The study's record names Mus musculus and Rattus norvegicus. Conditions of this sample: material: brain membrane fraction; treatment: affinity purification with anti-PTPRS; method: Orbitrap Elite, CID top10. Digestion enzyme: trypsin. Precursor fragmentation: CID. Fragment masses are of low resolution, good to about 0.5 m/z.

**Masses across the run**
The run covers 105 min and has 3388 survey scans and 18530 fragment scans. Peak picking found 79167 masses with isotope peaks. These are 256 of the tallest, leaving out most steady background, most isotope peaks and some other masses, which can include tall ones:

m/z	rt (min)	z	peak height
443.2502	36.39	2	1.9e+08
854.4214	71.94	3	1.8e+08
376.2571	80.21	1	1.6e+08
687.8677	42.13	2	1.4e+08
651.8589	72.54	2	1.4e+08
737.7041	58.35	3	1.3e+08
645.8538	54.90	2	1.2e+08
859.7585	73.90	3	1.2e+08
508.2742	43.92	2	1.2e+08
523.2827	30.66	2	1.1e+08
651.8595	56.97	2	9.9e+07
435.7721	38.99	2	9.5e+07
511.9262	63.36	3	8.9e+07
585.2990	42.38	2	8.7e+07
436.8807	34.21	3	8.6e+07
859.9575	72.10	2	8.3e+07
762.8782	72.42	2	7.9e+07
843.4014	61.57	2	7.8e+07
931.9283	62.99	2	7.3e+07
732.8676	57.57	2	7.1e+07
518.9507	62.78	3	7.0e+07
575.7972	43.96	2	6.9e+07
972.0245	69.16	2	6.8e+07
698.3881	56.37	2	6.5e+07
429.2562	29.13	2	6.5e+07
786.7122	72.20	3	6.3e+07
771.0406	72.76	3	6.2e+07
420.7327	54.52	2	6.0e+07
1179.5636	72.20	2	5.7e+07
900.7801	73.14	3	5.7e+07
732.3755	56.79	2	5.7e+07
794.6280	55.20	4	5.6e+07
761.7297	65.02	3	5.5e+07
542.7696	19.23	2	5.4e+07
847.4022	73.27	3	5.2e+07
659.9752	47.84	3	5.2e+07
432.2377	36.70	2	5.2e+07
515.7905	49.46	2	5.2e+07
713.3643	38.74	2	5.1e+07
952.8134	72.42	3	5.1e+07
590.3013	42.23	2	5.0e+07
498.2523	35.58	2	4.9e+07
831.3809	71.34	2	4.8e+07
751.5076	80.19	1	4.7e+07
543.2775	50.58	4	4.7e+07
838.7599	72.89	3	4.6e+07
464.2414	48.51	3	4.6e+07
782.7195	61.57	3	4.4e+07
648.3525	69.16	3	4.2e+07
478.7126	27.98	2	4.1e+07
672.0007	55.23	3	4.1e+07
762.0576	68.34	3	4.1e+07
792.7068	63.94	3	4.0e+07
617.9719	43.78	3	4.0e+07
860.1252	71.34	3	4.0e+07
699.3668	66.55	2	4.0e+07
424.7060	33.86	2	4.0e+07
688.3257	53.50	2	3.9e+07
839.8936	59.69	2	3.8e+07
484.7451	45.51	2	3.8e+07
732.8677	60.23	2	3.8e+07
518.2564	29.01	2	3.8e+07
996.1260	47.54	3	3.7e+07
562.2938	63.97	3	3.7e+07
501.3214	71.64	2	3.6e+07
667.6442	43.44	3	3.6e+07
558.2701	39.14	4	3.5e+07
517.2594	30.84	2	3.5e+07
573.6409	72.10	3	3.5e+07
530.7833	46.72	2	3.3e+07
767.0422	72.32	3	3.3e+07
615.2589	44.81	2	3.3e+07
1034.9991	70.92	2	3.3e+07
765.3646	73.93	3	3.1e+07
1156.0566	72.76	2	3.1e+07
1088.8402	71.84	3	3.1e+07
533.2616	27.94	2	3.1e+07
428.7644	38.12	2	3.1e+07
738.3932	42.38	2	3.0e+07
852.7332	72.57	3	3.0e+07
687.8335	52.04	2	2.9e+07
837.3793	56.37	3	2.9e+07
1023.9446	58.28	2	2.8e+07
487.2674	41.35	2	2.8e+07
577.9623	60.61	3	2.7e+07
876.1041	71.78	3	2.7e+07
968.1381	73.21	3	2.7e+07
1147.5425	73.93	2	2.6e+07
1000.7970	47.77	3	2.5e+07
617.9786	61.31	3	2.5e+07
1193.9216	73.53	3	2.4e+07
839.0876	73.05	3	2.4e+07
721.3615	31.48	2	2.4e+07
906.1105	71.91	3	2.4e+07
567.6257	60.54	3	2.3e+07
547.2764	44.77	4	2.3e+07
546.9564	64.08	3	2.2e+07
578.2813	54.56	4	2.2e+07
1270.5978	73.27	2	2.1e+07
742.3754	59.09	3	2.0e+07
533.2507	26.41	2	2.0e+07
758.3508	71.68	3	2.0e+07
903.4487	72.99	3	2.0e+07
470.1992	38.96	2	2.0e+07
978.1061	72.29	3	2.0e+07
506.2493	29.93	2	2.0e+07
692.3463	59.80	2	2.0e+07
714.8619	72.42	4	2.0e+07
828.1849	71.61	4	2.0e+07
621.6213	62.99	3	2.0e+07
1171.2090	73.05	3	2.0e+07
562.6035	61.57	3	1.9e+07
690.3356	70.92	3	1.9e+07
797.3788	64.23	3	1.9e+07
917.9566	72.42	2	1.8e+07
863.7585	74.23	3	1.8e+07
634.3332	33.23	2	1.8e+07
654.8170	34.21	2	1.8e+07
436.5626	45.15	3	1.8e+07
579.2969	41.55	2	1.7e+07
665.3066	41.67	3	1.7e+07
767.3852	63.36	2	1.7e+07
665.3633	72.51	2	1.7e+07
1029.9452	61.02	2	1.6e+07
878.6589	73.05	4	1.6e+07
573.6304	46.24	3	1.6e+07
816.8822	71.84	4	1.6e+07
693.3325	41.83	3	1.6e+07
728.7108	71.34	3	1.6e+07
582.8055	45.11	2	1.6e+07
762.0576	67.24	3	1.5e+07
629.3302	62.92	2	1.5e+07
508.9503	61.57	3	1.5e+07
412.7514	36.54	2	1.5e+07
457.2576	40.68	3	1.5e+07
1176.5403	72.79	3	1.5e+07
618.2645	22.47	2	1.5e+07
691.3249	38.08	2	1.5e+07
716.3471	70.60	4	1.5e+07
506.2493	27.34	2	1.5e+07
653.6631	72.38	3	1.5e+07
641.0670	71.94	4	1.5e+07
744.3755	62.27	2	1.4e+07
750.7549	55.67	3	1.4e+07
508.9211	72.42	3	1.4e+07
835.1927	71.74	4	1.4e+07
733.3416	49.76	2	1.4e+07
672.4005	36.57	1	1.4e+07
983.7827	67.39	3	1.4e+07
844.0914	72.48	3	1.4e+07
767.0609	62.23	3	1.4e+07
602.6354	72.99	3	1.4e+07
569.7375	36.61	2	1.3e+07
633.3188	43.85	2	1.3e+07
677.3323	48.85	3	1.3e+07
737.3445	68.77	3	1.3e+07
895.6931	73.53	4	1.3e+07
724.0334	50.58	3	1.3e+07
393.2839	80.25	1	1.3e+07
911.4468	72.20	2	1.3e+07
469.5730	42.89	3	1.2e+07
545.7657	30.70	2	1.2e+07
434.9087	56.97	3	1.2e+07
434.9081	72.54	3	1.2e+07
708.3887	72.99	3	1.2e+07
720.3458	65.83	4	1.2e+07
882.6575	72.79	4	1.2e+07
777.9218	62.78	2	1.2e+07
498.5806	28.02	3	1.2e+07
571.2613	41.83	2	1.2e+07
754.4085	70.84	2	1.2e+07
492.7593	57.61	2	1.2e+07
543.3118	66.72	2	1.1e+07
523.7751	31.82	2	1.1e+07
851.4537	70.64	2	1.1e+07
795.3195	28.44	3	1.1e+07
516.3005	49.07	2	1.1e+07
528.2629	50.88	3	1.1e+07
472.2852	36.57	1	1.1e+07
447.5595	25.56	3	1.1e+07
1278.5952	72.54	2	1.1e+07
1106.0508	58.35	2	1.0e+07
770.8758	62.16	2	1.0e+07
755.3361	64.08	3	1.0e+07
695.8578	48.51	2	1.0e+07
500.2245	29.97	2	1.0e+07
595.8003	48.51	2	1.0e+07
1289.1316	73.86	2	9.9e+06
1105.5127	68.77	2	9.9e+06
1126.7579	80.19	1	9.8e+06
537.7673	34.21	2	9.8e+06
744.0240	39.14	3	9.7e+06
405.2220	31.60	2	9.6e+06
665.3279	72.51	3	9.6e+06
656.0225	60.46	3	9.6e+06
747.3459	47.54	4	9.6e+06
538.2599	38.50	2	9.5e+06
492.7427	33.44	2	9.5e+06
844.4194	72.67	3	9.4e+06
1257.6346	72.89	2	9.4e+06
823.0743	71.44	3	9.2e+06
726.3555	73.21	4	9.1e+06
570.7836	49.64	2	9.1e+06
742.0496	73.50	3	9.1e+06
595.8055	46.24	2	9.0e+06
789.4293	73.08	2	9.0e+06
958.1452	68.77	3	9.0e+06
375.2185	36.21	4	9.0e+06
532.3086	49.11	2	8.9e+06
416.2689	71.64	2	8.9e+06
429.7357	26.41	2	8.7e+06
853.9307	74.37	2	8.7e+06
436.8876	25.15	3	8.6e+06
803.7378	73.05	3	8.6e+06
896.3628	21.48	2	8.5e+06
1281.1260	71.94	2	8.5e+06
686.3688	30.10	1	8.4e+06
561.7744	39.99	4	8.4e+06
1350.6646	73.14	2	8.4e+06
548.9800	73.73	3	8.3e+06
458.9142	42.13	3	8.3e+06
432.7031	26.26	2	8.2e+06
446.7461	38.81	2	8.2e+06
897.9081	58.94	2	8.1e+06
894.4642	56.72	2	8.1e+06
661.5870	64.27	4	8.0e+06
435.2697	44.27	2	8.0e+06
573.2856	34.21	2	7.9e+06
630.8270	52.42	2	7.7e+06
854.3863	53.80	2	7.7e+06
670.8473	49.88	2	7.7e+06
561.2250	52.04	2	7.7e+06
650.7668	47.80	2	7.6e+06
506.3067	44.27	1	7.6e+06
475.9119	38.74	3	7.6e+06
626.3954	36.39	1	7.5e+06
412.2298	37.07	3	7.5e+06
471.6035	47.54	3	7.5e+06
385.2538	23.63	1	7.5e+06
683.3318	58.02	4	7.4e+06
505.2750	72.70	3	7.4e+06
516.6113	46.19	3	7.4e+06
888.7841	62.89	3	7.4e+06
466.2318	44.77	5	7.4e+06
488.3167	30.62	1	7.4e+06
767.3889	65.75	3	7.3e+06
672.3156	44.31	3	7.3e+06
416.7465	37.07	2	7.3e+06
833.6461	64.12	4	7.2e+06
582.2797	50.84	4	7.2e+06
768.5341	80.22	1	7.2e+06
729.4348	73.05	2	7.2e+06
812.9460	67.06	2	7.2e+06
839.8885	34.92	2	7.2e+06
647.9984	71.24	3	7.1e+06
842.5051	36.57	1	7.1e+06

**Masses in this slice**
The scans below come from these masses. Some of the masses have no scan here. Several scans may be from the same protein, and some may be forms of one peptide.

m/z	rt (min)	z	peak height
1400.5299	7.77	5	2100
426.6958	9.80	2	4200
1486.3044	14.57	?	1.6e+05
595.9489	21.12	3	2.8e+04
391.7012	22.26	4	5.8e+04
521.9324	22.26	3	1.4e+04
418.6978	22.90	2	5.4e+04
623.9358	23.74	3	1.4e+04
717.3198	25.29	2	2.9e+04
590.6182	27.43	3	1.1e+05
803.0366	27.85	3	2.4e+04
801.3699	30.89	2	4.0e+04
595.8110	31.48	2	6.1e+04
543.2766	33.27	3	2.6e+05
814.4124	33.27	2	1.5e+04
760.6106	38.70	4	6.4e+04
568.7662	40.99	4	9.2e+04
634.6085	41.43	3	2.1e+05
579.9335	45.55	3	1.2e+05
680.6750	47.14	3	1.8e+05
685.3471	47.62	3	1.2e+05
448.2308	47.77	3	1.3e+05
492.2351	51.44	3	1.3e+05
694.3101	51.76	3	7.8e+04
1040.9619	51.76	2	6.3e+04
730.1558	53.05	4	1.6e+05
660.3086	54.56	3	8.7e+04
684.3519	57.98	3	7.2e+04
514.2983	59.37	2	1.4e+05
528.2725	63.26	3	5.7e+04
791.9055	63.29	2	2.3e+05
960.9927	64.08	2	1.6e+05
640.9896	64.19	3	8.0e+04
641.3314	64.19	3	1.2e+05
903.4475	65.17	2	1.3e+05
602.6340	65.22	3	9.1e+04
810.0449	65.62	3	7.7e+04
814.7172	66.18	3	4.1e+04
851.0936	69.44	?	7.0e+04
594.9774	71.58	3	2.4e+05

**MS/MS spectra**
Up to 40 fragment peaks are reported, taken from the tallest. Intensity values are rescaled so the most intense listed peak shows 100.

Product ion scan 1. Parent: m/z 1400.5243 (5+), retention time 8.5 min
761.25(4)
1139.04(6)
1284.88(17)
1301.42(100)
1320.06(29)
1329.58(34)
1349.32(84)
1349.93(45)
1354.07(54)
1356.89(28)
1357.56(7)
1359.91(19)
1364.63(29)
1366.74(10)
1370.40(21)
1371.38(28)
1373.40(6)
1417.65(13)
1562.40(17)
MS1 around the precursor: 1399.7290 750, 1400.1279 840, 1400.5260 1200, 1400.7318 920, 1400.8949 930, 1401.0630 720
Labelled peaks: -
Best hit: unassigned

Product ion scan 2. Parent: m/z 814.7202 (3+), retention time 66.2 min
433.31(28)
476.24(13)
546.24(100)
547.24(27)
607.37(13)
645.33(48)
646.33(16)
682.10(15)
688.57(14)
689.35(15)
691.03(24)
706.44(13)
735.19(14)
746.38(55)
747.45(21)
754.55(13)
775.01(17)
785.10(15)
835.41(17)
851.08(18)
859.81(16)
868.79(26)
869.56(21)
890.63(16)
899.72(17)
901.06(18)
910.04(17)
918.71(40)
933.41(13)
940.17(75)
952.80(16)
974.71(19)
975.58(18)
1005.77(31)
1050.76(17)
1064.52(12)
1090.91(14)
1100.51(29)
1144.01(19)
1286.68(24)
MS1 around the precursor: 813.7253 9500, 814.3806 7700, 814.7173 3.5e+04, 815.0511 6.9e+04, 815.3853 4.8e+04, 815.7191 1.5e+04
Labelled peaks: y4 = 433.31, y5 = 546.24, y5 isotope = 547.24, b5 = 607.37, y6 = 645.33, y6 isotope = 646.33, b6-NH3 = 689.35, b6 = 706.44, y7 = 746.38, y7 isotope = 747.45, b7 = 835.41, y16++ = 868.79, b16-H2O++ = 890.63, b16++ = 899.72, y17++ = 918.71, b8-NH3 = 933.41, b17-H2O++ = 940.17, b18++ = 1005.77
Best hit: ENSYIVEDIC[Propionamide]SGSDLTVINSGR
Probability correct: 0.35
Not ruled out: nothing close

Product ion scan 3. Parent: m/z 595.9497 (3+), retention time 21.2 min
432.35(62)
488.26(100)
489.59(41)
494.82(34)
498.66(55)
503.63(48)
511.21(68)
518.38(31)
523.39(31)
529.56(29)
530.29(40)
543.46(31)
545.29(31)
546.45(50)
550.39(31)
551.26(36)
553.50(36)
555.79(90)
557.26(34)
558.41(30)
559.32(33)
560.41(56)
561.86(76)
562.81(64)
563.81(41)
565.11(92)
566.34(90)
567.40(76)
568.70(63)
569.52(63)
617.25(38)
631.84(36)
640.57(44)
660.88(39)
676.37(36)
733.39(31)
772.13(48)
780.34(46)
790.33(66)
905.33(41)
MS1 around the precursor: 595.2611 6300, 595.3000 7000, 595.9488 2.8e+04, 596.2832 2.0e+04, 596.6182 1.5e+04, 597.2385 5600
Labelled peaks: y4 = 488.26, b9++ = 498.66, y10++ = 503.63, y15+++ = 529.56, b11++ = 555.79, y6 = 676.37, y7 = 733.39, b7 = 780.34, y8 = 790.33, y9 = 905.33
Best hit: LSHVQSQTN[Deamidated]GGTSPM[Oxidation]PK
Probability correct: 0.95
Not ruled out: nothing close

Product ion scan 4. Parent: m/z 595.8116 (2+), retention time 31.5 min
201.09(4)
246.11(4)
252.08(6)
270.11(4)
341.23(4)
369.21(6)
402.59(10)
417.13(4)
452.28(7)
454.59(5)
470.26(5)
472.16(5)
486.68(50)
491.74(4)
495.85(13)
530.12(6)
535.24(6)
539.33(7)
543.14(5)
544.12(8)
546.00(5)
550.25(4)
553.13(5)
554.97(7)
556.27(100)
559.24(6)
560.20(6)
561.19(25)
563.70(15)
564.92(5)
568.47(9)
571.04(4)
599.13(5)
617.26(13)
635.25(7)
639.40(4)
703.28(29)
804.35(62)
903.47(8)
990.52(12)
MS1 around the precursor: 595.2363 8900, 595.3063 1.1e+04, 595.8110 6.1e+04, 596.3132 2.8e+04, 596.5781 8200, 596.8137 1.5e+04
Labelled peaks: b2 = 201.09, y2 = 246.11, b3-H2O = 270.11, b4-H2O = 369.21, y7++ = 402.59, y8++ = 452.28, b5-H2O = 470.26, y9-H2O++ = 486.68, y9++ = 495.85, y5 = 556.27, b6-H2O = 617.26, b6 = 635.25, y6 = 703.28, y7 = 804.35, y8 = 903.47, y9 = 990.52
Best hit: LSSVTM[Oxidation]PNVAR
Probability correct: 0.99
Not ruled out: nothing close

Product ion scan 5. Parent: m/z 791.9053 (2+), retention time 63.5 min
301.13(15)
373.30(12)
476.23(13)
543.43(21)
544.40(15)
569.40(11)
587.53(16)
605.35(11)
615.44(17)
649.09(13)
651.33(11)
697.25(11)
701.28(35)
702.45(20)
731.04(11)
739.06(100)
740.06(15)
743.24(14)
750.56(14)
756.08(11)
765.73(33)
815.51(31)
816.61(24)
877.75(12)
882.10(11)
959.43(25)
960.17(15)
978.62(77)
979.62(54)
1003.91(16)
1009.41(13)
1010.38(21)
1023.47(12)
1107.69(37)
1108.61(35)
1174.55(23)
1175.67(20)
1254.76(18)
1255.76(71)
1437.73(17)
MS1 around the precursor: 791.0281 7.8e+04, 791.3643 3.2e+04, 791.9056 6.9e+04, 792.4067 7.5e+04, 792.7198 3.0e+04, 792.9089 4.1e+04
Labelled peaks: a4 = 301.13, y3 = 373.30, b5 = 476.23, y5 = 543.43, b6 = 605.35, y8 = 815.51, y9 = 978.62, y9 isotope = 979.62, b10-NH3 = 1023.47, y10 = 1107.69, y11 = 1254.76
Best hit: GGDVFEYNSAGLLIK
Probability correct: 0.99
Not ruled out: nothing close

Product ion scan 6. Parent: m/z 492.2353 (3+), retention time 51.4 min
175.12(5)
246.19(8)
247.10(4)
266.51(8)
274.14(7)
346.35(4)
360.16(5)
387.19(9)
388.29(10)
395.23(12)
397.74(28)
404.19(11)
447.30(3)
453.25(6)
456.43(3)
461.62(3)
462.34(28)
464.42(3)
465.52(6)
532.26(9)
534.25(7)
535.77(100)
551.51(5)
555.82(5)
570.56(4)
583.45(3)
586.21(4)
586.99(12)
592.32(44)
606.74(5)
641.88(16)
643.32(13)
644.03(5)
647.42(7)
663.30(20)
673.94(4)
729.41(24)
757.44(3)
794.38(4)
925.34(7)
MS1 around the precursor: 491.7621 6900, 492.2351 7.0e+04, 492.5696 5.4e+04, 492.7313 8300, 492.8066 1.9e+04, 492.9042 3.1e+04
Labelled peaks: y1 = 175.12, b2-H2O = 274.14, b3-H2O or y3-NH3 = 387.19, b3-NH3 = 388.29, y9+++ = 395.23, y6++ = 397.74, y3 = 404.19, y7++ = 462.34, y4 = 532.26, b4-H2O = 534.25, y8++ = 535.77, y9++ = 592.32, b10-H2O++ = 641.88, y5 = 647.42, b5-H2O = 663.30, y10++ = 673.94, y6 = 794.38
Best hit: QYIFEFDKNDR
Probability correct: 0.99
Not ruled out: nothing close

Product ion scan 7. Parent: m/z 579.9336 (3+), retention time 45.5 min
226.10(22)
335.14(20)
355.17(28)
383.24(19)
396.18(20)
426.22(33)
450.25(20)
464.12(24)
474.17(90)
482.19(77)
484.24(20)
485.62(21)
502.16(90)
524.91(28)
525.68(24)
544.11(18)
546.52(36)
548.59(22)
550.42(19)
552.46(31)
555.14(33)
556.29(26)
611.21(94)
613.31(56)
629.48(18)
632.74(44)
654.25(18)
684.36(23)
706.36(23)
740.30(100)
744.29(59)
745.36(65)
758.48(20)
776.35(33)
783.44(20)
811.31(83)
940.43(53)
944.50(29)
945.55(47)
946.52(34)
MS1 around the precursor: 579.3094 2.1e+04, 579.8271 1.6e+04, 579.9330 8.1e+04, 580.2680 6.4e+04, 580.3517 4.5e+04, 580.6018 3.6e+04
Labelled peaks: y2 = 335.14, b8++ or y3-H2O = 464.12, b4 = 474.17, y3 = 482.19, y4 = 611.21, y10++ = 632.74, y5 = 740.30, y6 = 811.31, y7 = 940.43
Best hit: VKDMVPQEAEEFC[Carbamidomethyl]R
Probability correct: 0.99
Not ruled out: nothing close

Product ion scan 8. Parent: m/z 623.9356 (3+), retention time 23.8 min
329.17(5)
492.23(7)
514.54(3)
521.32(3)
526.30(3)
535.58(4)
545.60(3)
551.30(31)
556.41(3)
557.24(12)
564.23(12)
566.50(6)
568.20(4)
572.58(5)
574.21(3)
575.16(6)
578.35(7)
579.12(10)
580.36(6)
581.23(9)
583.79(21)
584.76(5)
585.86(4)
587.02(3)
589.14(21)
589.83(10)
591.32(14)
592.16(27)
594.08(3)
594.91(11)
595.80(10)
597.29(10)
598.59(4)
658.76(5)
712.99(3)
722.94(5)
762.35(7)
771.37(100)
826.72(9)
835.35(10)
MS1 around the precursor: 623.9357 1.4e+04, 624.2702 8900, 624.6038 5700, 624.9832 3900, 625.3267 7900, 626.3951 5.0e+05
Labelled peaks: b3 = 329.17, y8++ = 492.23, y4 = 521.32, y15-H2O+++ = 551.30, b11++ = 557.24, y10++ = 564.23, y13++ = 722.94, y14++ = 771.37, y15++ = 835.35
Best hit: AEQPTESGSPEVHC[Carbamidomethyl]GER
Probability correct: 0.99
Not ruled out: nothing close

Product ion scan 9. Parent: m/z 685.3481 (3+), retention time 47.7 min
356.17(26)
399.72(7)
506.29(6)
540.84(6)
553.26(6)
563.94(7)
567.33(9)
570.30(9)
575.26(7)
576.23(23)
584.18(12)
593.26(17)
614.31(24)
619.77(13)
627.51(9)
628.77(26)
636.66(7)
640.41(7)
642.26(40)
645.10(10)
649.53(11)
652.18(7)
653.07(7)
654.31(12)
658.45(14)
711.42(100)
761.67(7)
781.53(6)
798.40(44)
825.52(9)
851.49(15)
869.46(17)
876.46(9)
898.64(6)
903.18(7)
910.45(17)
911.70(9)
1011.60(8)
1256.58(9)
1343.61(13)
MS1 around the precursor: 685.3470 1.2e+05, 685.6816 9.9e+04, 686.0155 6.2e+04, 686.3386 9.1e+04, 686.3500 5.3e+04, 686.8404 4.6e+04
Labelled peaks: y7++ = 356.17, y8++ = 399.72, b9++ = 506.29, b5 = 553.26, y11-H2O++ = 563.94, b10-H2O++ = 584.18, b10++ = 593.26, y6 = 614.31, b11-H2O++ = 619.77, a6 = 640.41, y7 = 711.42, y8 = 798.40, y9-H2O = 851.49, y9 = 869.46, b16++ = 876.46, b17-H2O++ = 903.18, b8 = 910.45, b9 = 1011.60, b11 = 1256.58, b12 = 1343.61
Best hit: LARPDDLETC[Propionamide]ASPPTLAGR
Probability correct: 0.90
Not ruled out: nothing close

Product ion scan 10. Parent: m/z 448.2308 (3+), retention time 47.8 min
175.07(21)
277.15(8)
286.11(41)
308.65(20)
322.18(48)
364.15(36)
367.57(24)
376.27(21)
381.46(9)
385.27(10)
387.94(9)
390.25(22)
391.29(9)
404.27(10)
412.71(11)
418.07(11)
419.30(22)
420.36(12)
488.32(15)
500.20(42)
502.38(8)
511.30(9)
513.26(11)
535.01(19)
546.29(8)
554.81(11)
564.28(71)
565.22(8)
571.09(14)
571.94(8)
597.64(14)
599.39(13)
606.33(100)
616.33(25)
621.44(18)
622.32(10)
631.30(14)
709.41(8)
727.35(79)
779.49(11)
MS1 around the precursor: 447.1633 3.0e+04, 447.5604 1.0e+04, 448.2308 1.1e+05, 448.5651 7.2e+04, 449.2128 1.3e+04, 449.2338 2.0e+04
Labelled peaks: y1 = 175.07, b5++ = 308.65, y2 = 322.18, y5++ = 364.15, b6++ = 390.25, b4 = 488.32, b8-H2O++ = 502.38, b8++ = 511.30, y4-H2O = 546.29, y4 = 564.28, y4 isotope = 565.22, y9++ = 606.33, b5 = 616.33, y5 = 727.35, b6 = 779.49
Best hit: MKEVQYEIFR
Probability correct: 0.99
Not ruled out: nothing close

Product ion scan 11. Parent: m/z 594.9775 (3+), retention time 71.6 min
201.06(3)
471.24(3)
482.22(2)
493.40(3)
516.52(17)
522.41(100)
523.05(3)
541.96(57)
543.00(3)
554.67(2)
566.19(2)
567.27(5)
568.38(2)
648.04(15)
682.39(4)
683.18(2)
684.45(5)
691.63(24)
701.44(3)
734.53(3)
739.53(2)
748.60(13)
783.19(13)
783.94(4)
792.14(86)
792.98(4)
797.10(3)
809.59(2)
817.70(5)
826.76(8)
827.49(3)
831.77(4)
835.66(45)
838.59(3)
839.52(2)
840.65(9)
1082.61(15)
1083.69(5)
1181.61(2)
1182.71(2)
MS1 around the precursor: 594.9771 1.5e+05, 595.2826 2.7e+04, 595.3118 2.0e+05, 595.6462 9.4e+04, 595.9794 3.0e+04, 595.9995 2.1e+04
Labelled peaks: b2 = 201.06, b5-H2O = 471.24, y7++ = 493.40, y13-H2O+++ = 522.41, y8++ or b10++ = 541.96, y10++ = 648.04, y11-H2O++ = 682.39, y11++ = 691.63, y12-H2O++ = 739.53, y12++ = 748.60, y13-H2O++ = 783.19, y13++ = 792.14, y14++ = 835.66, y6 = 838.59, y8 or b10 = 1082.61, y9 = 1181.61, y9 isotope = 1182.71
Best hit: LSSNSIVPFHLYMFK
Probability correct: 0.99
Not ruled out: nothing close

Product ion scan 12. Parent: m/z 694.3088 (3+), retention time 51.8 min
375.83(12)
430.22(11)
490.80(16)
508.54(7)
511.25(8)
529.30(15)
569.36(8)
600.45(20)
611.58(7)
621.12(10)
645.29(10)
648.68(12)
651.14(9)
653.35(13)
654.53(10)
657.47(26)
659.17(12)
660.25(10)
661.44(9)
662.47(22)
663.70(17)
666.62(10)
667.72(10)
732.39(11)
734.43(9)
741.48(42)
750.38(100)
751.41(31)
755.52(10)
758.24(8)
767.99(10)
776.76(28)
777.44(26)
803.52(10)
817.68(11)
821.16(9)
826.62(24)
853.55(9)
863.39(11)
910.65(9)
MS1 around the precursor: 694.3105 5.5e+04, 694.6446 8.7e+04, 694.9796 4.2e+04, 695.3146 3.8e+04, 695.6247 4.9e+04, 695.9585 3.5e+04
Labelled peaks: y6++ = 375.83, b4 = 430.22, b5-H2O = 511.25, b5 = 529.30, y5 = 653.35, b13-H2O++ or b7 = 657.47, y11++ = 662.47, b13++ = 666.62, y6-H2O or y13-H2O++ = 732.39, y13++ = 741.48, y6 = 750.38, y6 isotope = 751.41, y15++ = 826.62, y7 = 863.39
Best hit: NSEVVAGTGDQC[Carbamidomethyl]LPFDDTR
Probability correct: 0.90
Not ruled out: nothing close

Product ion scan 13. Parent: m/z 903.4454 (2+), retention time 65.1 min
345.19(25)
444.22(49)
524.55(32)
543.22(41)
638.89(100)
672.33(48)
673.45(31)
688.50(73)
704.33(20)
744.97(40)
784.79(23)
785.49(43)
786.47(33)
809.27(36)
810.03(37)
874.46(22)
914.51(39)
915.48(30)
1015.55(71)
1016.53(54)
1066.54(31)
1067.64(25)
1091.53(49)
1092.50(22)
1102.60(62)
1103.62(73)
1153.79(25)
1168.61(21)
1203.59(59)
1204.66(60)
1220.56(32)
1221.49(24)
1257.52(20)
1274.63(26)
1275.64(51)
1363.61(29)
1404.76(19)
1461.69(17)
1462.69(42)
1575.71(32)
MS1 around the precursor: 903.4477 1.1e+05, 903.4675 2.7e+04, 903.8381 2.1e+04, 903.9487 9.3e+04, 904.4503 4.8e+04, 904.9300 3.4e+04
Labelled peaks: y3 = 345.19, y4 = 444.22, y5 = 543.22, y6 = 672.33, b7 = 704.33, y7 = 785.49, b9-H2O = 874.46, y8 = 914.51, y9 = 1015.55, y9 isotope = 1016.53, y10 = 1102.60, y11 = 1203.59, y12 = 1274.63, b14 = 1461.69
Best hit: AMEAEATSTELEVVLGR
Probability correct: 0.99
Not ruled out: nothing close

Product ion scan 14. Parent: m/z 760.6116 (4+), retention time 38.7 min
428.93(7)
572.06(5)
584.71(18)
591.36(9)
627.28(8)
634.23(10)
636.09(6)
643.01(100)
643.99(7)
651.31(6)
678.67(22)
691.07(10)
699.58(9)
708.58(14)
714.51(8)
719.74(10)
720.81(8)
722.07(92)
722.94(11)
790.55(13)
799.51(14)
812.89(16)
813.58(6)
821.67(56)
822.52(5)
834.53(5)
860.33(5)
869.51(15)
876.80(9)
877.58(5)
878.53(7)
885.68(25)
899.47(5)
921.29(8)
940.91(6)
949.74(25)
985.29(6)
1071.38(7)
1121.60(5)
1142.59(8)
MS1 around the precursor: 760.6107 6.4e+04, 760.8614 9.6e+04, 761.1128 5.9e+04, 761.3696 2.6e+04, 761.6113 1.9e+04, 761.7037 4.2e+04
Labelled peaks: y5-NH3 = 634.23, y11++ = 643.01, y5 = 651.31, y12++ = 678.67, b14-H2O++ = 691.07, y21+++ = 714.51, y13++ = 722.07, b16-H2O++ or y6-NH3 = 790.55, b16++ = 799.51, y15-NH3++ or y15-H2O++ = 812.89, y15++ = 821.67, b18-H2O++ = 869.51, b18++ = 878.53, y16++ = 885.68, b8 = 899.47, y17++ = 921.29, y18++ = 949.74, y19++ = 985.29, b10 = 1071.38, y22++ = 1121.60, b11 = 1142.59
Best hit: VSHVC[Carbamidomethyl]SQTN[Deamidated]GAGAQQASAPPAPDRYEALR
Probability correct: 0.70
Not ruled out: VSHVC[Carbamidomethyl]SQTNGAGAQ[Deamidated]QASAPPAPDRYEALR (prob. 0.05)
The site of the modification is ambiguous.

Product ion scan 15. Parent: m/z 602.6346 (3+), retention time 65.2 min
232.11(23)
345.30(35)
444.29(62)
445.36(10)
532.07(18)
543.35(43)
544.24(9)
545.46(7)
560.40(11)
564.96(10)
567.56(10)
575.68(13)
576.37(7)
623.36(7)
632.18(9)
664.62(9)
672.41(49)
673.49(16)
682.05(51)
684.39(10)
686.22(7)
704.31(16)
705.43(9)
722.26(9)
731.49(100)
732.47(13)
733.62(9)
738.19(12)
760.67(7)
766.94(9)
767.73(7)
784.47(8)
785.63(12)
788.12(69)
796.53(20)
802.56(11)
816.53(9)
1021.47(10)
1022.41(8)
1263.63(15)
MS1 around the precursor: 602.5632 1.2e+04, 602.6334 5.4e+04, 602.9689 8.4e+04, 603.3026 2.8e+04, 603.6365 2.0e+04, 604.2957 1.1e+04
The same neutral mass as scan 13, in a different charge state and at about the same time. Recurring here: that scan's b7, y3, y4, y5, y6 and y7.
Labelled peaks: y2 = 232.11, y3 = 345.30, y4 = 444.29, y4 isotope = 445.36, b5 = 532.07, y5 = 543.35, y5 isotope = 544.24, b12-H2O++ = 623.36, b12++ = 632.18, y6 = 672.41, y6 isotope = 673.49, b13++ = 682.05, b7-H2O = 686.22, b7 = 704.31, b7 isotope = 705.43, b14-H2O++ = 722.26, b14++ = 731.49, y14++ = 738.19, y7 = 785.63, b15++ = 788.12, y15++ = 802.56, b16++ = 816.53, b10 = 1021.47, b10 isotope = 1022.41, b12 = 1263.63
Best hit: AMEAEATSTELEVVLGR
Probability correct: 0.99
Not ruled out: nothing close

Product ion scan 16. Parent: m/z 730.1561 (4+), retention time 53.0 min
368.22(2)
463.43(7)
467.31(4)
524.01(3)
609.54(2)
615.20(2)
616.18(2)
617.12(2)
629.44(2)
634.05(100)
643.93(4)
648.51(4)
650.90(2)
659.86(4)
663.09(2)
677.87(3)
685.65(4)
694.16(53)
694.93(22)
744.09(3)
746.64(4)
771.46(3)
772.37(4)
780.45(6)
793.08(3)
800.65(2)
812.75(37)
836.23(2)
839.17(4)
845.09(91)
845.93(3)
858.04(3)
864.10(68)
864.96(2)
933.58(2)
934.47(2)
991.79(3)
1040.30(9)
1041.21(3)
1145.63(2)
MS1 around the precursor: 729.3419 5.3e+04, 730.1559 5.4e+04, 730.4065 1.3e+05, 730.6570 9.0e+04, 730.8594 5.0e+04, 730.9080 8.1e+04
Labelled peaks: b5-H2O = 368.22, b15++ = 659.86, y20+++ or y13++ = 694.16, y14++ = 744.09, y15++ = 800.65, y24+++ = 812.75, y16++ = 836.23, y25+++ = 845.09, y26+++ = 864.10, y20++ = 1040.30
Best hit: SGALGPPTSAPPTLALVPGGAPARPRPQQR
Probability correct: 0.90
Not ruled out: nothing close

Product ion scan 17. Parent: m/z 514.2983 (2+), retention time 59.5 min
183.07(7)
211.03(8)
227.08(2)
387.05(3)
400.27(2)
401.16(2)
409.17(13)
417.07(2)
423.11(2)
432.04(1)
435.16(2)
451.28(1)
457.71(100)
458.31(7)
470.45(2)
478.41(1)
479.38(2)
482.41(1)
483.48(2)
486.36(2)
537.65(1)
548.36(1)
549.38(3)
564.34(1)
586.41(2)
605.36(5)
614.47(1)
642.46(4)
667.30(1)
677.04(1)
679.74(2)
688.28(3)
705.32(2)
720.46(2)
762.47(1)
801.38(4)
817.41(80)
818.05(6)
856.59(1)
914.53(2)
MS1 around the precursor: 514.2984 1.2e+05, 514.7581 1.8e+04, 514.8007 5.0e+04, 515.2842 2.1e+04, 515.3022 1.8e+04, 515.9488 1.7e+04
Labelled peaks: a2 = 183.07, b2 = 211.03, y7-H2O++ = 400.27, y7++ = 409.17, y3 = 435.16, y8++ = 457.71, y5 = 605.36, y6 = 720.46, y7 = 817.41
Best hit: LPPDGLFLR
Probability correct: 0.99
Not ruled out: nothing close

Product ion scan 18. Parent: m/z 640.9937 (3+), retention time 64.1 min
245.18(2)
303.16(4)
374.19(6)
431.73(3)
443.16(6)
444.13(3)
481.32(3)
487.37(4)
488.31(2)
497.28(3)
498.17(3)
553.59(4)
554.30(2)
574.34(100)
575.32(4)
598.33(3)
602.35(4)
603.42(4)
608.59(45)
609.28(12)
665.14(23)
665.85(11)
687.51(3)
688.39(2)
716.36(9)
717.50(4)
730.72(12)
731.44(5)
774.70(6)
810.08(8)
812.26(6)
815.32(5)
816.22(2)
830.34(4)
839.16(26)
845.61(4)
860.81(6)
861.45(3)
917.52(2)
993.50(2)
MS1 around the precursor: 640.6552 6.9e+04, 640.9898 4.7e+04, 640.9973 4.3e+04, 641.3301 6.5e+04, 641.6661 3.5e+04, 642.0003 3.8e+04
Labelled peaks: b2 = 245.18, y3 = 303.16, y4 = 374.19, y5 = 487.37, b9++ = 497.28, y6 = 602.35, b11++ = 603.42, y7 = 716.36, y7 isotope = 717.50, b15++ = 810.08, y16++ = 839.16, b16++ = 845.61, b9 = 993.50
Best hit: MIPSTSQTFLVNDLAAGR
Probability correct: 0.90
Not ruled out: nothing close

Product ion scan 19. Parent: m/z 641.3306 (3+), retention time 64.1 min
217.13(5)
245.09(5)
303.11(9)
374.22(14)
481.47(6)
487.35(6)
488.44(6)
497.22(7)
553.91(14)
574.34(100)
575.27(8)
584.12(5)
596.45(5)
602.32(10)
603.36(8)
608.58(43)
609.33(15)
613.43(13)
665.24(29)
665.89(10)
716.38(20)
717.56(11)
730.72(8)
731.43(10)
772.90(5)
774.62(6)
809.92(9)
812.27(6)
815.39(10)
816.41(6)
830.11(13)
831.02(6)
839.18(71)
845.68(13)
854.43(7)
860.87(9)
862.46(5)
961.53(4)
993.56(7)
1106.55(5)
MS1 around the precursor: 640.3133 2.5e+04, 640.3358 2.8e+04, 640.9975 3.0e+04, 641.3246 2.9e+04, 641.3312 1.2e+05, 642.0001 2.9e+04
Labelled peaks: a2 = 217.13, b2 = 245.09, y3 = 303.11, y4 = 374.22, y5 = 487.35, b9++ = 497.22, b10++ = 553.91, y6 = 602.32, y7 = 716.38, y7 isotope = 717.56, b14++ = 774.62, b15++ = 809.92, y8 = 815.39, y8 isotope = 816.41, y16-H2O++ = 830.11, y16++ = 839.18, b16++ = 845.68, b9 = 993.56, b10 = 1106.55
Best hit: MIPSTSQTFLVNDLAAGR isolated at M+1
Probability correct: 0.90
Not ruled out: nothing close

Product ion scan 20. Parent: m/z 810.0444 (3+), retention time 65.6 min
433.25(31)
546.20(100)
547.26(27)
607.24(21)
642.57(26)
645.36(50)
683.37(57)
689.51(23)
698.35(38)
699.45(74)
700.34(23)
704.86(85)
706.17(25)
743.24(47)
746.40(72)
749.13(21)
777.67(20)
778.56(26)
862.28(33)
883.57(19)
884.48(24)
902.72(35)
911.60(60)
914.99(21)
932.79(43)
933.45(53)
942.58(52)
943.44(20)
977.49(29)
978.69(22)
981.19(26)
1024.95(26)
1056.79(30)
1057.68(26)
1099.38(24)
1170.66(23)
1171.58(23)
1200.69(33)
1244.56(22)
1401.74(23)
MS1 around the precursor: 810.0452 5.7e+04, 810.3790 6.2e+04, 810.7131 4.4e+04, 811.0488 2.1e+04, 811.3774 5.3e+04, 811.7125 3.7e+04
Labelled peaks: y4 = 433.25, y5 = 546.20, y5 isotope = 547.26, b5 = 607.24, y6 = 645.36, y13++ = 683.37, y7 = 746.40, y16++ = 862.28, b16-H2O++ = 883.57, y17++ = 911.60, b20++ = 1099.38
Best hit: ENSYIVEDIC[Carbamidomethyl]SGSDLTVINSGR
Probability correct: 0.90
Not ruled out: nothing close

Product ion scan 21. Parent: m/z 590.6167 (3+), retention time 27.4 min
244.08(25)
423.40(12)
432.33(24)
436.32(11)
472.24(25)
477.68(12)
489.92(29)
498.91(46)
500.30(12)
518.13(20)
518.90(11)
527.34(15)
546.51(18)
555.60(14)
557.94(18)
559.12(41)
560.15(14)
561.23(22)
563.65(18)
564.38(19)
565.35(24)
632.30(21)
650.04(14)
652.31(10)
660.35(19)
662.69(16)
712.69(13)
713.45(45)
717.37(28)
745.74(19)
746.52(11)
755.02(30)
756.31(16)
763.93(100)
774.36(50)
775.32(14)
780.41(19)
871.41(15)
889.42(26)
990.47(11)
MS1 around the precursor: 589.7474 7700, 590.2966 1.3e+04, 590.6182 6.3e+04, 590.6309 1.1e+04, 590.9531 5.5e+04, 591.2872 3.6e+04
Relative to scan 3, this peptide measures about 16.00 Da lighter. Recurring here: scan 3's b7 and b9++. Moved by the same mass: that scan's y4 to 472.24, y6 to 660.35, y7 to 717.37, y8 to 774.36, y9 to 889.42.
Labelled peaks: y2 = 244.08, b8-H2O++ = 432.33, y9-H2O++ = 436.32, y4 = 472.24, b9-H2O++ = 489.92, b9++ = 498.91, b10++ = 527.34, b5 = 565.35, b13++ = 650.04, b6 = 652.31, y6 = 660.35, y7 = 717.37, b15-H2O++ = 755.02, b15++ = 763.93, y8 = 774.36, y8 isotope = 775.32, b7 = 780.41, y9-H2O = 871.41, y9 = 889.42, y10 = 990.47
Best hit: LSHVQSQTN[Deamidated]GGTSPMPK
Probability correct: 0.98
Not ruled out: nothing close

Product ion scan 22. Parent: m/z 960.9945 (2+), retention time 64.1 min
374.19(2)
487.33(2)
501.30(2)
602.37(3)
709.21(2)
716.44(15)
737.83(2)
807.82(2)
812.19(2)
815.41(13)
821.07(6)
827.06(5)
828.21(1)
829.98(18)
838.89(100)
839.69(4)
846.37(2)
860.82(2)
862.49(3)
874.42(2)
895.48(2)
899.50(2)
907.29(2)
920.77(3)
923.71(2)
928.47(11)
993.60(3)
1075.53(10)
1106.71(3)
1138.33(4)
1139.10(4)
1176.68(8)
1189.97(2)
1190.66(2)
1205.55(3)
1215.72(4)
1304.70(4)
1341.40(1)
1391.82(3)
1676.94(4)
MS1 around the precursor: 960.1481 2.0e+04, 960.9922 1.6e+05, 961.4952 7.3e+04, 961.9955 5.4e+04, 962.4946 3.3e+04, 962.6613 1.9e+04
Same neutral mass as scan 18, in a different charge state and at about the same time. The peaks in common include that scan's b9, y4, y5, y6, y7 and y16++.
Labelled peaks: y4 = 374.19, y5 = 487.33, y6 = 602.37, y7 = 716.44, y14-H2O++ = 737.83, y8 = 815.41, y16-H2O++ = 829.98, y16++ = 838.89, y9 = 928.47, b9 = 993.60, y10 = 1075.53, b10 = 1106.71, y11 = 1176.68, b11 = 1205.55, y12 = 1304.70, y13 = 1391.82, y16 = 1676.94
Best hit: MIPSTSQTFLVNDLAAGR
Probability correct: 0.99
Not ruled out: nothing close

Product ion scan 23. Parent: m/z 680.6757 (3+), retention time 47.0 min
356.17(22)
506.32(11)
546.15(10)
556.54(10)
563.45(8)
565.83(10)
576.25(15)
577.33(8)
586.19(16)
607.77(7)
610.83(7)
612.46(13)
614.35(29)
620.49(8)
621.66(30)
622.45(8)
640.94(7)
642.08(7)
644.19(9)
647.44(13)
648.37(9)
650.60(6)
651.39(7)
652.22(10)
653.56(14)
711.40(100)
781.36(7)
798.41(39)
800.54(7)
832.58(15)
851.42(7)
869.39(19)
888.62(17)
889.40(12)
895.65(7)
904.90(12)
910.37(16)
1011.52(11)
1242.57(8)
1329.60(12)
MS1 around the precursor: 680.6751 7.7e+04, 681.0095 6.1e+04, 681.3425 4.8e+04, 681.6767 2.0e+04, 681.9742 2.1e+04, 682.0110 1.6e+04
Relative to scan 9, the neutral mass is about 14.02 Da lighter. Shared peaks include scan 9's b8, b9, y6, y7, y7++ and y8. Shifted by that mass, divided by the ion's charge: that scan's b10++ to 586.19, b11 to 1242.57, b12 to 1329.60.
Labelled peaks: y7++ = 356.17, b9++ or y10-H2O++ = 506.32, y11++ = 565.83, b10++ = 586.19, y6 = 614.35, b11++ = 621.66, b6-NH3 = 651.39, y7 = 711.40, y8 = 798.41, y9-H2O = 851.42, y9 or b16++ = 869.39, b17++ = 904.90, b8 = 910.37, b9 = 1011.52, b11 = 1242.57, b12 = 1329.60
Best hit: LARPDDLETC[Carbamidomethyl]ASPPTLAGR
Probability correct: 0.90
Not ruled out: nothing close

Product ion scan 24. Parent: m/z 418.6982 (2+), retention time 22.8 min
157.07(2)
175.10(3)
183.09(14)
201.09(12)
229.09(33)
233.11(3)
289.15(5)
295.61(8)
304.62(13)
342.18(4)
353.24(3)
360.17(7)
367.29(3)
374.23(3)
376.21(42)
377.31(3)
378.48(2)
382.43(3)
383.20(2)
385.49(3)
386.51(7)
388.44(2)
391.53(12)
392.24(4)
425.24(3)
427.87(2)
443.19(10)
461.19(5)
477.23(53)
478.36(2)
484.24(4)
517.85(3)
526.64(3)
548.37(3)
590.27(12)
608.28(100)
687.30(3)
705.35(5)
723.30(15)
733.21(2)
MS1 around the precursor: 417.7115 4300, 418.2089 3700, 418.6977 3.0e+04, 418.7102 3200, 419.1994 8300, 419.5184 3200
Labelled peaks: y1-H2O = 157.07, y1 = 175.10, a2 = 201.09, b2 = 229.09, y2 = 289.15, y5++ = 304.62, b3-H2O = 342.18, b3 = 360.17, y3 = 376.21, y3 isotope = 377.31, b4-H2O = 443.19, b4 = 461.19, y4 = 477.23, y4 isotope = 478.36, b5 = 548.37, y5-H2O = 590.27, y5 = 608.28, y6-H2O = 705.35, y6 = 723.30
Best hit: LDMTSNR
Probability correct: 0.99
Not ruled out: nothing close

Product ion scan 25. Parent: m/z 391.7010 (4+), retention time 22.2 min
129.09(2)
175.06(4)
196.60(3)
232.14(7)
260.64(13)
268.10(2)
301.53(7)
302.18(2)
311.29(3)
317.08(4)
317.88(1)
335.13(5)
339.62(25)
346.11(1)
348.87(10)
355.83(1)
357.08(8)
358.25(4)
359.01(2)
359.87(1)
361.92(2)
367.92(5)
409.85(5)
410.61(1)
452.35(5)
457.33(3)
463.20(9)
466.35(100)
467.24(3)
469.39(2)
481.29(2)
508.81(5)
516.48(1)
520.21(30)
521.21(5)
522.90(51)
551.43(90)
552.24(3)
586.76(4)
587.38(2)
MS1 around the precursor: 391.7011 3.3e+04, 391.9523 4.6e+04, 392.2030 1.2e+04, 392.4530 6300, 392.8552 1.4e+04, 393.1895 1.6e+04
Labelled peaks: a1 = 129.09, y1 = 175.06, y3++ = 196.60, y5++ = 260.64, y2 = 335.13, b10+++ = 348.87, b8++ = 409.85, y4 = 463.20, b9++ = 466.35, y5 = 520.21, y5 isotope = 521.21, b10++ = 522.90, b11++ = 551.43, b12++ = 586.76
Best hit: RSHSVHGGLLGAGC[Carbamidomethyl]R
Probability correct: 0.99
Not ruled out: nothing close

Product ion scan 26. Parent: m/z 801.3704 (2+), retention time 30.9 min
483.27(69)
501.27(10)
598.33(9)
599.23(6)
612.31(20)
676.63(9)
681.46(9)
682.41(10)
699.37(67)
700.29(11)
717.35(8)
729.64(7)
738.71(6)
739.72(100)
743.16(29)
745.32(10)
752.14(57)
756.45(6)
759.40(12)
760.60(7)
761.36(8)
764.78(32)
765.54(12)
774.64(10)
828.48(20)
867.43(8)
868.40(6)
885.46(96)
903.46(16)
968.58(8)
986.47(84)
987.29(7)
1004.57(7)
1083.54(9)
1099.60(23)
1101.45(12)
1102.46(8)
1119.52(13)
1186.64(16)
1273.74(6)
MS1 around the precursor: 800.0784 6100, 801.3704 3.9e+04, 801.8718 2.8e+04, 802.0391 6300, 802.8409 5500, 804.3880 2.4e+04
Labelled peaks: y4 = 483.27, b6-H2O = 598.33, y5 = 612.31, y6-H2O = 681.46, y6-NH3 = 682.41, y6 = 699.37, y6 isotope = 700.29, b7 = 717.35, y14++ = 752.14, b8-H2O = 756.45, y7 = 828.48, y8-H2O = 867.43, y8 = 885.46, b9 = 903.46, y9-H2O = 968.58, y9 = 986.47, y9 isotope = 987.29, y10 = 1099.60, b11-H2O = 1101.45, b11 = 1119.52, y11 = 1186.64, y12 = 1273.74
Best hit: VDNSSLTGESEPQT[Dehydrated]R
Probability correct: 0.85
Not ruled out: nothing close

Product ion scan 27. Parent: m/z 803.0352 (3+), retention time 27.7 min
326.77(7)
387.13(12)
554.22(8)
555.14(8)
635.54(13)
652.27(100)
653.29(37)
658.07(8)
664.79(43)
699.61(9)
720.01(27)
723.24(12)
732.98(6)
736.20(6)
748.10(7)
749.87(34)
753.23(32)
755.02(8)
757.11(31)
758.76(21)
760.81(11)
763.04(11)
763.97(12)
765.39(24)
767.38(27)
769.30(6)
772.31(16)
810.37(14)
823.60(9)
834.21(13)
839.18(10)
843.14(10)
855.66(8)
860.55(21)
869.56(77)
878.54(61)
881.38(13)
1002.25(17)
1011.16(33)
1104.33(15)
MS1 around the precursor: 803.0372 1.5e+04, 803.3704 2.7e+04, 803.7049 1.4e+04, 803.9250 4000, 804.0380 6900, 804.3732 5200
Labelled peaks: y3 = 387.13, y5 = 555.14, b13++ = 635.54, y6 = 652.27, y6 isotope = 653.29, b14++ = 699.61, y7 = 723.24, b15++ = 763.97, y8 = 810.37, b17++ = 843.14, y18-H2O++ = 860.55, y18++ = 869.56, b18++ = 878.54, y9 = 881.38, b21++ = 1011.16
Best hit: VSHVC[Carbamidomethyl]SQTN[Deamidated]GAGAQQASAPPAPDR
Probability correct: 0.70
Not ruled out: VSHVC[Carbamidomethyl]SQTNGAGAQ[Deamidated]QASAPPAPDR (prob. 0.10); VSHVC[Carbamidomethyl]SQTNGAGAQQ[Deamidated]ASAPPAPDR (prob. 0.05)
The site of the modification is ambiguous.

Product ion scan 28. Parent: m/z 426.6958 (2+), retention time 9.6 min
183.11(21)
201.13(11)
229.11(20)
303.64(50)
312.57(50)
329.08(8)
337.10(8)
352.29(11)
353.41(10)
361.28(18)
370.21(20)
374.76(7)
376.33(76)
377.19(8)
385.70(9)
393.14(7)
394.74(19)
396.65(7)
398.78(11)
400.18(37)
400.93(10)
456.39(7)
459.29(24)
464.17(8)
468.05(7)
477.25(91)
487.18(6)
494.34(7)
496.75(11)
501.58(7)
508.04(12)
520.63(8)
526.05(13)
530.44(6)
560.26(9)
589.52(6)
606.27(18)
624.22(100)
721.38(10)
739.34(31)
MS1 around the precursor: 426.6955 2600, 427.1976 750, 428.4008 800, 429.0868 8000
Compared with scan 24, the neutral mass is about 16.00 Da heavier. The peaks in common include scan 24's b2 and y4. Moved by the same mass, divided by the ion's charge: that scan's y5 to 624.22, y5++ to 312.57, y6 to 739.34.
Labelled peaks: a2 = 201.13, b2 = 229.11, y5++ = 312.57, y6++ = 370.21, y3 or b3 = 376.33, y4-H2O or b4-H2O = 459.29, y4 = 477.25, y5-H2O = 606.27, y5 = 624.22, y6 = 739.34
Best hit: LDM[Oxidation]TSNR
Probability correct: 0.98
Not ruled out: nothing close

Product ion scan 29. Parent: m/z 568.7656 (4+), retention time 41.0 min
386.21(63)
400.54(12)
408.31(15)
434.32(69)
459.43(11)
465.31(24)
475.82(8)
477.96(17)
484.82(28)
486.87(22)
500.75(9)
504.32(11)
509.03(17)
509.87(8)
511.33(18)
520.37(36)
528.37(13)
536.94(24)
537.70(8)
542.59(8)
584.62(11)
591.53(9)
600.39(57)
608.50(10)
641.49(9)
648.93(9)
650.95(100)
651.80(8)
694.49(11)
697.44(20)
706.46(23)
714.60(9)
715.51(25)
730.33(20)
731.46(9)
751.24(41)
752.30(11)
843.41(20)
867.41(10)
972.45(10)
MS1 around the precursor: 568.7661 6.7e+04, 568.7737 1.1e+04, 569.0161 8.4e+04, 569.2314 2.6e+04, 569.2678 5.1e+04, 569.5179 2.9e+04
Labelled peaks: y11+++ or y7++ = 434.32, y8++ = 484.82, b8++ = 486.87, y4 = 504.32, y9++ = 520.37, b9-H2O++ = 528.37, y10++ = 600.39, b10-H2O++ = 608.50, y5 = 641.49, y11++ = 650.95, y12++ = 715.51, b6 = 730.33, b6 isotope = 731.46, b7 = 843.41, y7 = 867.41, b8 = 972.45
Best hit: LTREDDLETC[Carbamidomethyl]ATPEHLTDR
Probability correct: 0.99
Not ruled out: nothing close

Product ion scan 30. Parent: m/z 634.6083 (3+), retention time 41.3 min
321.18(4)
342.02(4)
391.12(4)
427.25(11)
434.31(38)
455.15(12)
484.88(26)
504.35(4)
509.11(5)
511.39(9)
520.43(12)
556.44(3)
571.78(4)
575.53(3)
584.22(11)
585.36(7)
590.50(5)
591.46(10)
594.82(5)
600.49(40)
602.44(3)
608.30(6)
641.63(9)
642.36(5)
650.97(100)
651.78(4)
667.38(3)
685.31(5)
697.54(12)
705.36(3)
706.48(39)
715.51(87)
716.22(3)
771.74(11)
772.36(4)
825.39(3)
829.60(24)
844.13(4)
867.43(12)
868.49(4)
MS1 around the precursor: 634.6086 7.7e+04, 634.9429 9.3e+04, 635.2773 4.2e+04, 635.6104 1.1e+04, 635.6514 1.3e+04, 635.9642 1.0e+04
Compared with scan 29, the neutral mass is about 370.23 Da lighter. Recurring here: that scan's y4, y7, y8++, y9++, y10++, y11++ and y12++.
Labelled peaks: y5++ = 321.18, b3-H2O = 342.02, y3 = 391.12, y11+++ or y7++ = 434.31, b4-H2O = 455.15, y8++ = 484.88, y4 = 504.35, y9-H2O++ = 511.39, y9++ = 520.43, b5-H2O = 584.22, y10-H2O++ = 591.46, y10++ = 600.49, y11++ = 650.97, b6-H2O = 685.31, y12-H2O++ = 706.48, y12++ = 715.51, y13++ = 771.74, y14++ = 829.60, y7 = 867.43, y7 isotope = 868.49
Best hit: EDDLETC[Carbamidomethyl]ATPEHLTDR
Probability correct: 0.99
Not ruled out: nothing close

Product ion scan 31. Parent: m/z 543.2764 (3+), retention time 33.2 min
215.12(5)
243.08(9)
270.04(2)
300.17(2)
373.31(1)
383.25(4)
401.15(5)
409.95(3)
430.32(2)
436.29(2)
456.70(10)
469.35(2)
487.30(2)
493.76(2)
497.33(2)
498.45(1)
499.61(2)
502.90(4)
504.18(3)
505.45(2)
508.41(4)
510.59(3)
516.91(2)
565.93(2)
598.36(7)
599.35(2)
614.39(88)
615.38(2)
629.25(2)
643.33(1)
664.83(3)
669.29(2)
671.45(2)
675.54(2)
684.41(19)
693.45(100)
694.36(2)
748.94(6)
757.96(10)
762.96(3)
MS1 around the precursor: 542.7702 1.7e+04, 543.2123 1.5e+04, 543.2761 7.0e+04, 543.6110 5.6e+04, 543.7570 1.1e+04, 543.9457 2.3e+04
Labelled peaks: a2 = 215.12, b2 = 243.08, b4-H2O = 383.25, b4 = 401.15, y13-H2O+++ = 456.70, y11++ = 614.39, y6-NH3 = 629.25, y12++ = 664.83, y13-H2O++ = 684.41, y13++ = 693.45, y14-H2O++ = 748.94, y14++ = 757.96
Best hit: LEGTPAC[Carbamidomethyl]RPSEAALR
Probability correct: 0.90
Not ruled out: nothing close

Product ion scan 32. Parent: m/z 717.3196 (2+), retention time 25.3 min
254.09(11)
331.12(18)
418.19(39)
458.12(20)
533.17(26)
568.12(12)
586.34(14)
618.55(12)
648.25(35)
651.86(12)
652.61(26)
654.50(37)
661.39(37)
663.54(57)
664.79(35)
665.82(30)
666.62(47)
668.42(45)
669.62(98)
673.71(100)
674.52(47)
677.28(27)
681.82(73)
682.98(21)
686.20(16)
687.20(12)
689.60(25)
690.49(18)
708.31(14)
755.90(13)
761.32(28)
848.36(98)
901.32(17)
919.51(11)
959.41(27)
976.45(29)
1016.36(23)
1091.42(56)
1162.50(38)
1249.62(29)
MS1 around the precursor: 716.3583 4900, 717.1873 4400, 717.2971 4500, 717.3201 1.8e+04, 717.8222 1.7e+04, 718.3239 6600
Labelled peaks: b3-H2O = 254.09, y3 = 331.12, y4 = 418.19, b5 = 458.12, y5 = 533.17, b6-H2O = 568.12, b6 = 586.34, y6 = 648.25, y13++ = 673.71, parent-H2O++ = 708.31, y7 = 761.32, y8 = 848.36, b9 = 901.32, y9-NH3 = 959.41, y9 = 976.45, b10 = 1016.36, y10 = 1091.42, y11 = 1162.50, y12 = 1249.62
Best hit: SPSADQSLDDSPSK
Probability correct: 0.99
Not ruled out: nothing close

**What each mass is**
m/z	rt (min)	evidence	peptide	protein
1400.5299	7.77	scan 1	unlabelled	-
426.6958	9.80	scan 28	LDM[Oxidation]TSNR	Lrfn1 (or a close relative)
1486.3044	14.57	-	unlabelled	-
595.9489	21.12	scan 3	LSHVQSQTN[Deamidated]GGTSPM[Oxidation]PK	Lrfn4
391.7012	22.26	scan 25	RSHSVHGGLLGAGC[Carbamidomethyl]R	Lrfn4
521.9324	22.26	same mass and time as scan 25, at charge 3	RSHSVHGGLLGAGC[Carbamidomethyl]R	Lrfn4
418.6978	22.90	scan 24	LDMTSNR	Lrfn1 (or a close relative)
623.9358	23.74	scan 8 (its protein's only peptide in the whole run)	AEQPTESGSPEVHC[Carbamidomethyl]GER	Tyro3 (rests on one peptide)
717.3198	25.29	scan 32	SPSADQSLDDSPSK	Kcnq2
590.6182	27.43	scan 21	LSHVQSQTN[Deamidated]GGTSPMPK	Lrfn4
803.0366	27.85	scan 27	VSHVC[Carbamidomethyl]SQTN[Deamidated]GAGAQQASAPPAPDR (site uncertain)	Lrfn1
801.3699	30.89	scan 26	VDNSSLTGESEPQT[Dehydrated]R	Atp1a3 (or a close relative)
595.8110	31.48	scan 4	LSSVTM[Oxidation]PNVAR	Tenm4
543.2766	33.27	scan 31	LEGTPAC[Carbamidomethyl]RPSEAALR	Kcnq2
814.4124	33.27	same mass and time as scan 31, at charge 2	LEGTPAC[Carbamidomethyl]RPSEAALR	Kcnq2
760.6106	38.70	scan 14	VSHVC[Carbamidomethyl]SQTN[Deamidated]GAGAQQASAPPAPDRYEALR (uncertain)	Lrfn1, if the peptide is right
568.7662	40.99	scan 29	LTREDDLETC[Carbamidomethyl]ATPEHLTDR	Lrfn1
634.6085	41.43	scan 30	EDDLETC[Carbamidomethyl]ATPEHLTDR	Lrfn1
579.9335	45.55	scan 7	VKDMVPQEAEEFC[Carbamidomethyl]R	Tenm4
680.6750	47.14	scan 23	LARPDDLETC[Carbamidomethyl]ASPPTLAGR	Lrfn4
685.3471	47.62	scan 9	LARPDDLETC[Propionamide]ASPPTLAGR	Lrfn4
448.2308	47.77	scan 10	MKEVQYEIFR	Tenm4
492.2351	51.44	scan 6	QYIFEFDKNDR	Tenm4
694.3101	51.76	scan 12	NSEVVAGTGDQC[Carbamidomethyl]LPFDDTR	Tenm4
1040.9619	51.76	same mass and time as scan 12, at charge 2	NSEVVAGTGDQC[Carbamidomethyl]LPFDDTR	Tenm4
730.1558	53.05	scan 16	SGALGPPTSAPPTLALVPGGAPARPRPQQR	Lrfn1
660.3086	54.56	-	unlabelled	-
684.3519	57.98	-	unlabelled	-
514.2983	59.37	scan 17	LPPDGLFLR	Lrfn1
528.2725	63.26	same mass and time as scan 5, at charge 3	GGDVFEYNSAGLLIK	Tenm4
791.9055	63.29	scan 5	GGDVFEYNSAGLLIK	Tenm4
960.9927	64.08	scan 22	MIPSTSQTFLVNDLAAGR	Lrfn1
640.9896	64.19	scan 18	MIPSTSQTFLVNDLAAGR	Lrfn1
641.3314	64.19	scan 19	MIPSTSQTFLVNDLAAGR isolated at M+1	Lrfn1
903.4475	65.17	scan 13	AMEAEATSTELEVVLGR	Lrfn1
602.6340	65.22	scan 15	AMEAEATSTELEVVLGR	Lrfn1
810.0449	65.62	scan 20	ENSYIVEDIC[Carbamidomethyl]SGSDLTVINSGR	Plppr4
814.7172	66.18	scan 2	ENSYIVEDIC[Propionamide]SGSDLTVINSGR (only a guess)	Plppr4, if the peptide is right
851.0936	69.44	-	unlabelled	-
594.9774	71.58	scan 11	LSSNSIVPFHLYMFK	Tenm4

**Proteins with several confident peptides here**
- Scans 3, 9, 21, 23 and 25: 3 peptides of Leucine-rich repeat and fibronectin type-III domain-containing protein 4 (Lrfn4, Q80XU8, Mus musculus). These scans cover residues 248-266, 553-569 and 608-622 of its 636 residues.
- Scans 4, 5, 6, 7, 10, 11 and 12: 7 peptides of Teneurin-4 (Tenm4, Q3UHK6, Mus musculus). These scans cover residues 60-73, 1319-1337, 1944-1965, 2153-2162, 2267-2281 and 2441-2455 of its 2771 residues.
- Scans 13, 15, 16, 17, 18, 19, 22, 24, 27, 28, 29 and 30: 8 peptides of Leucine-rich repeat and fibronectin type III domain-containing protein 1 (Lrfn1, Q2WF71, Mus musculus). These scans cover residues 215-221, 225-233, 266-284, 470-487, 580-603, 620-636 and 669-698 of its 766 residues. 1 of the peptides could also come from a close relative. Scan 14 may belong here too.
- Scans 31 and 32: 2 peptides of Potassium voltage-gated channel subfamily KQT member 2 (Kcnq2, O88943, Rattus norvegicus). These scans cover residues 448-461 and 748-762 of its 852 residues.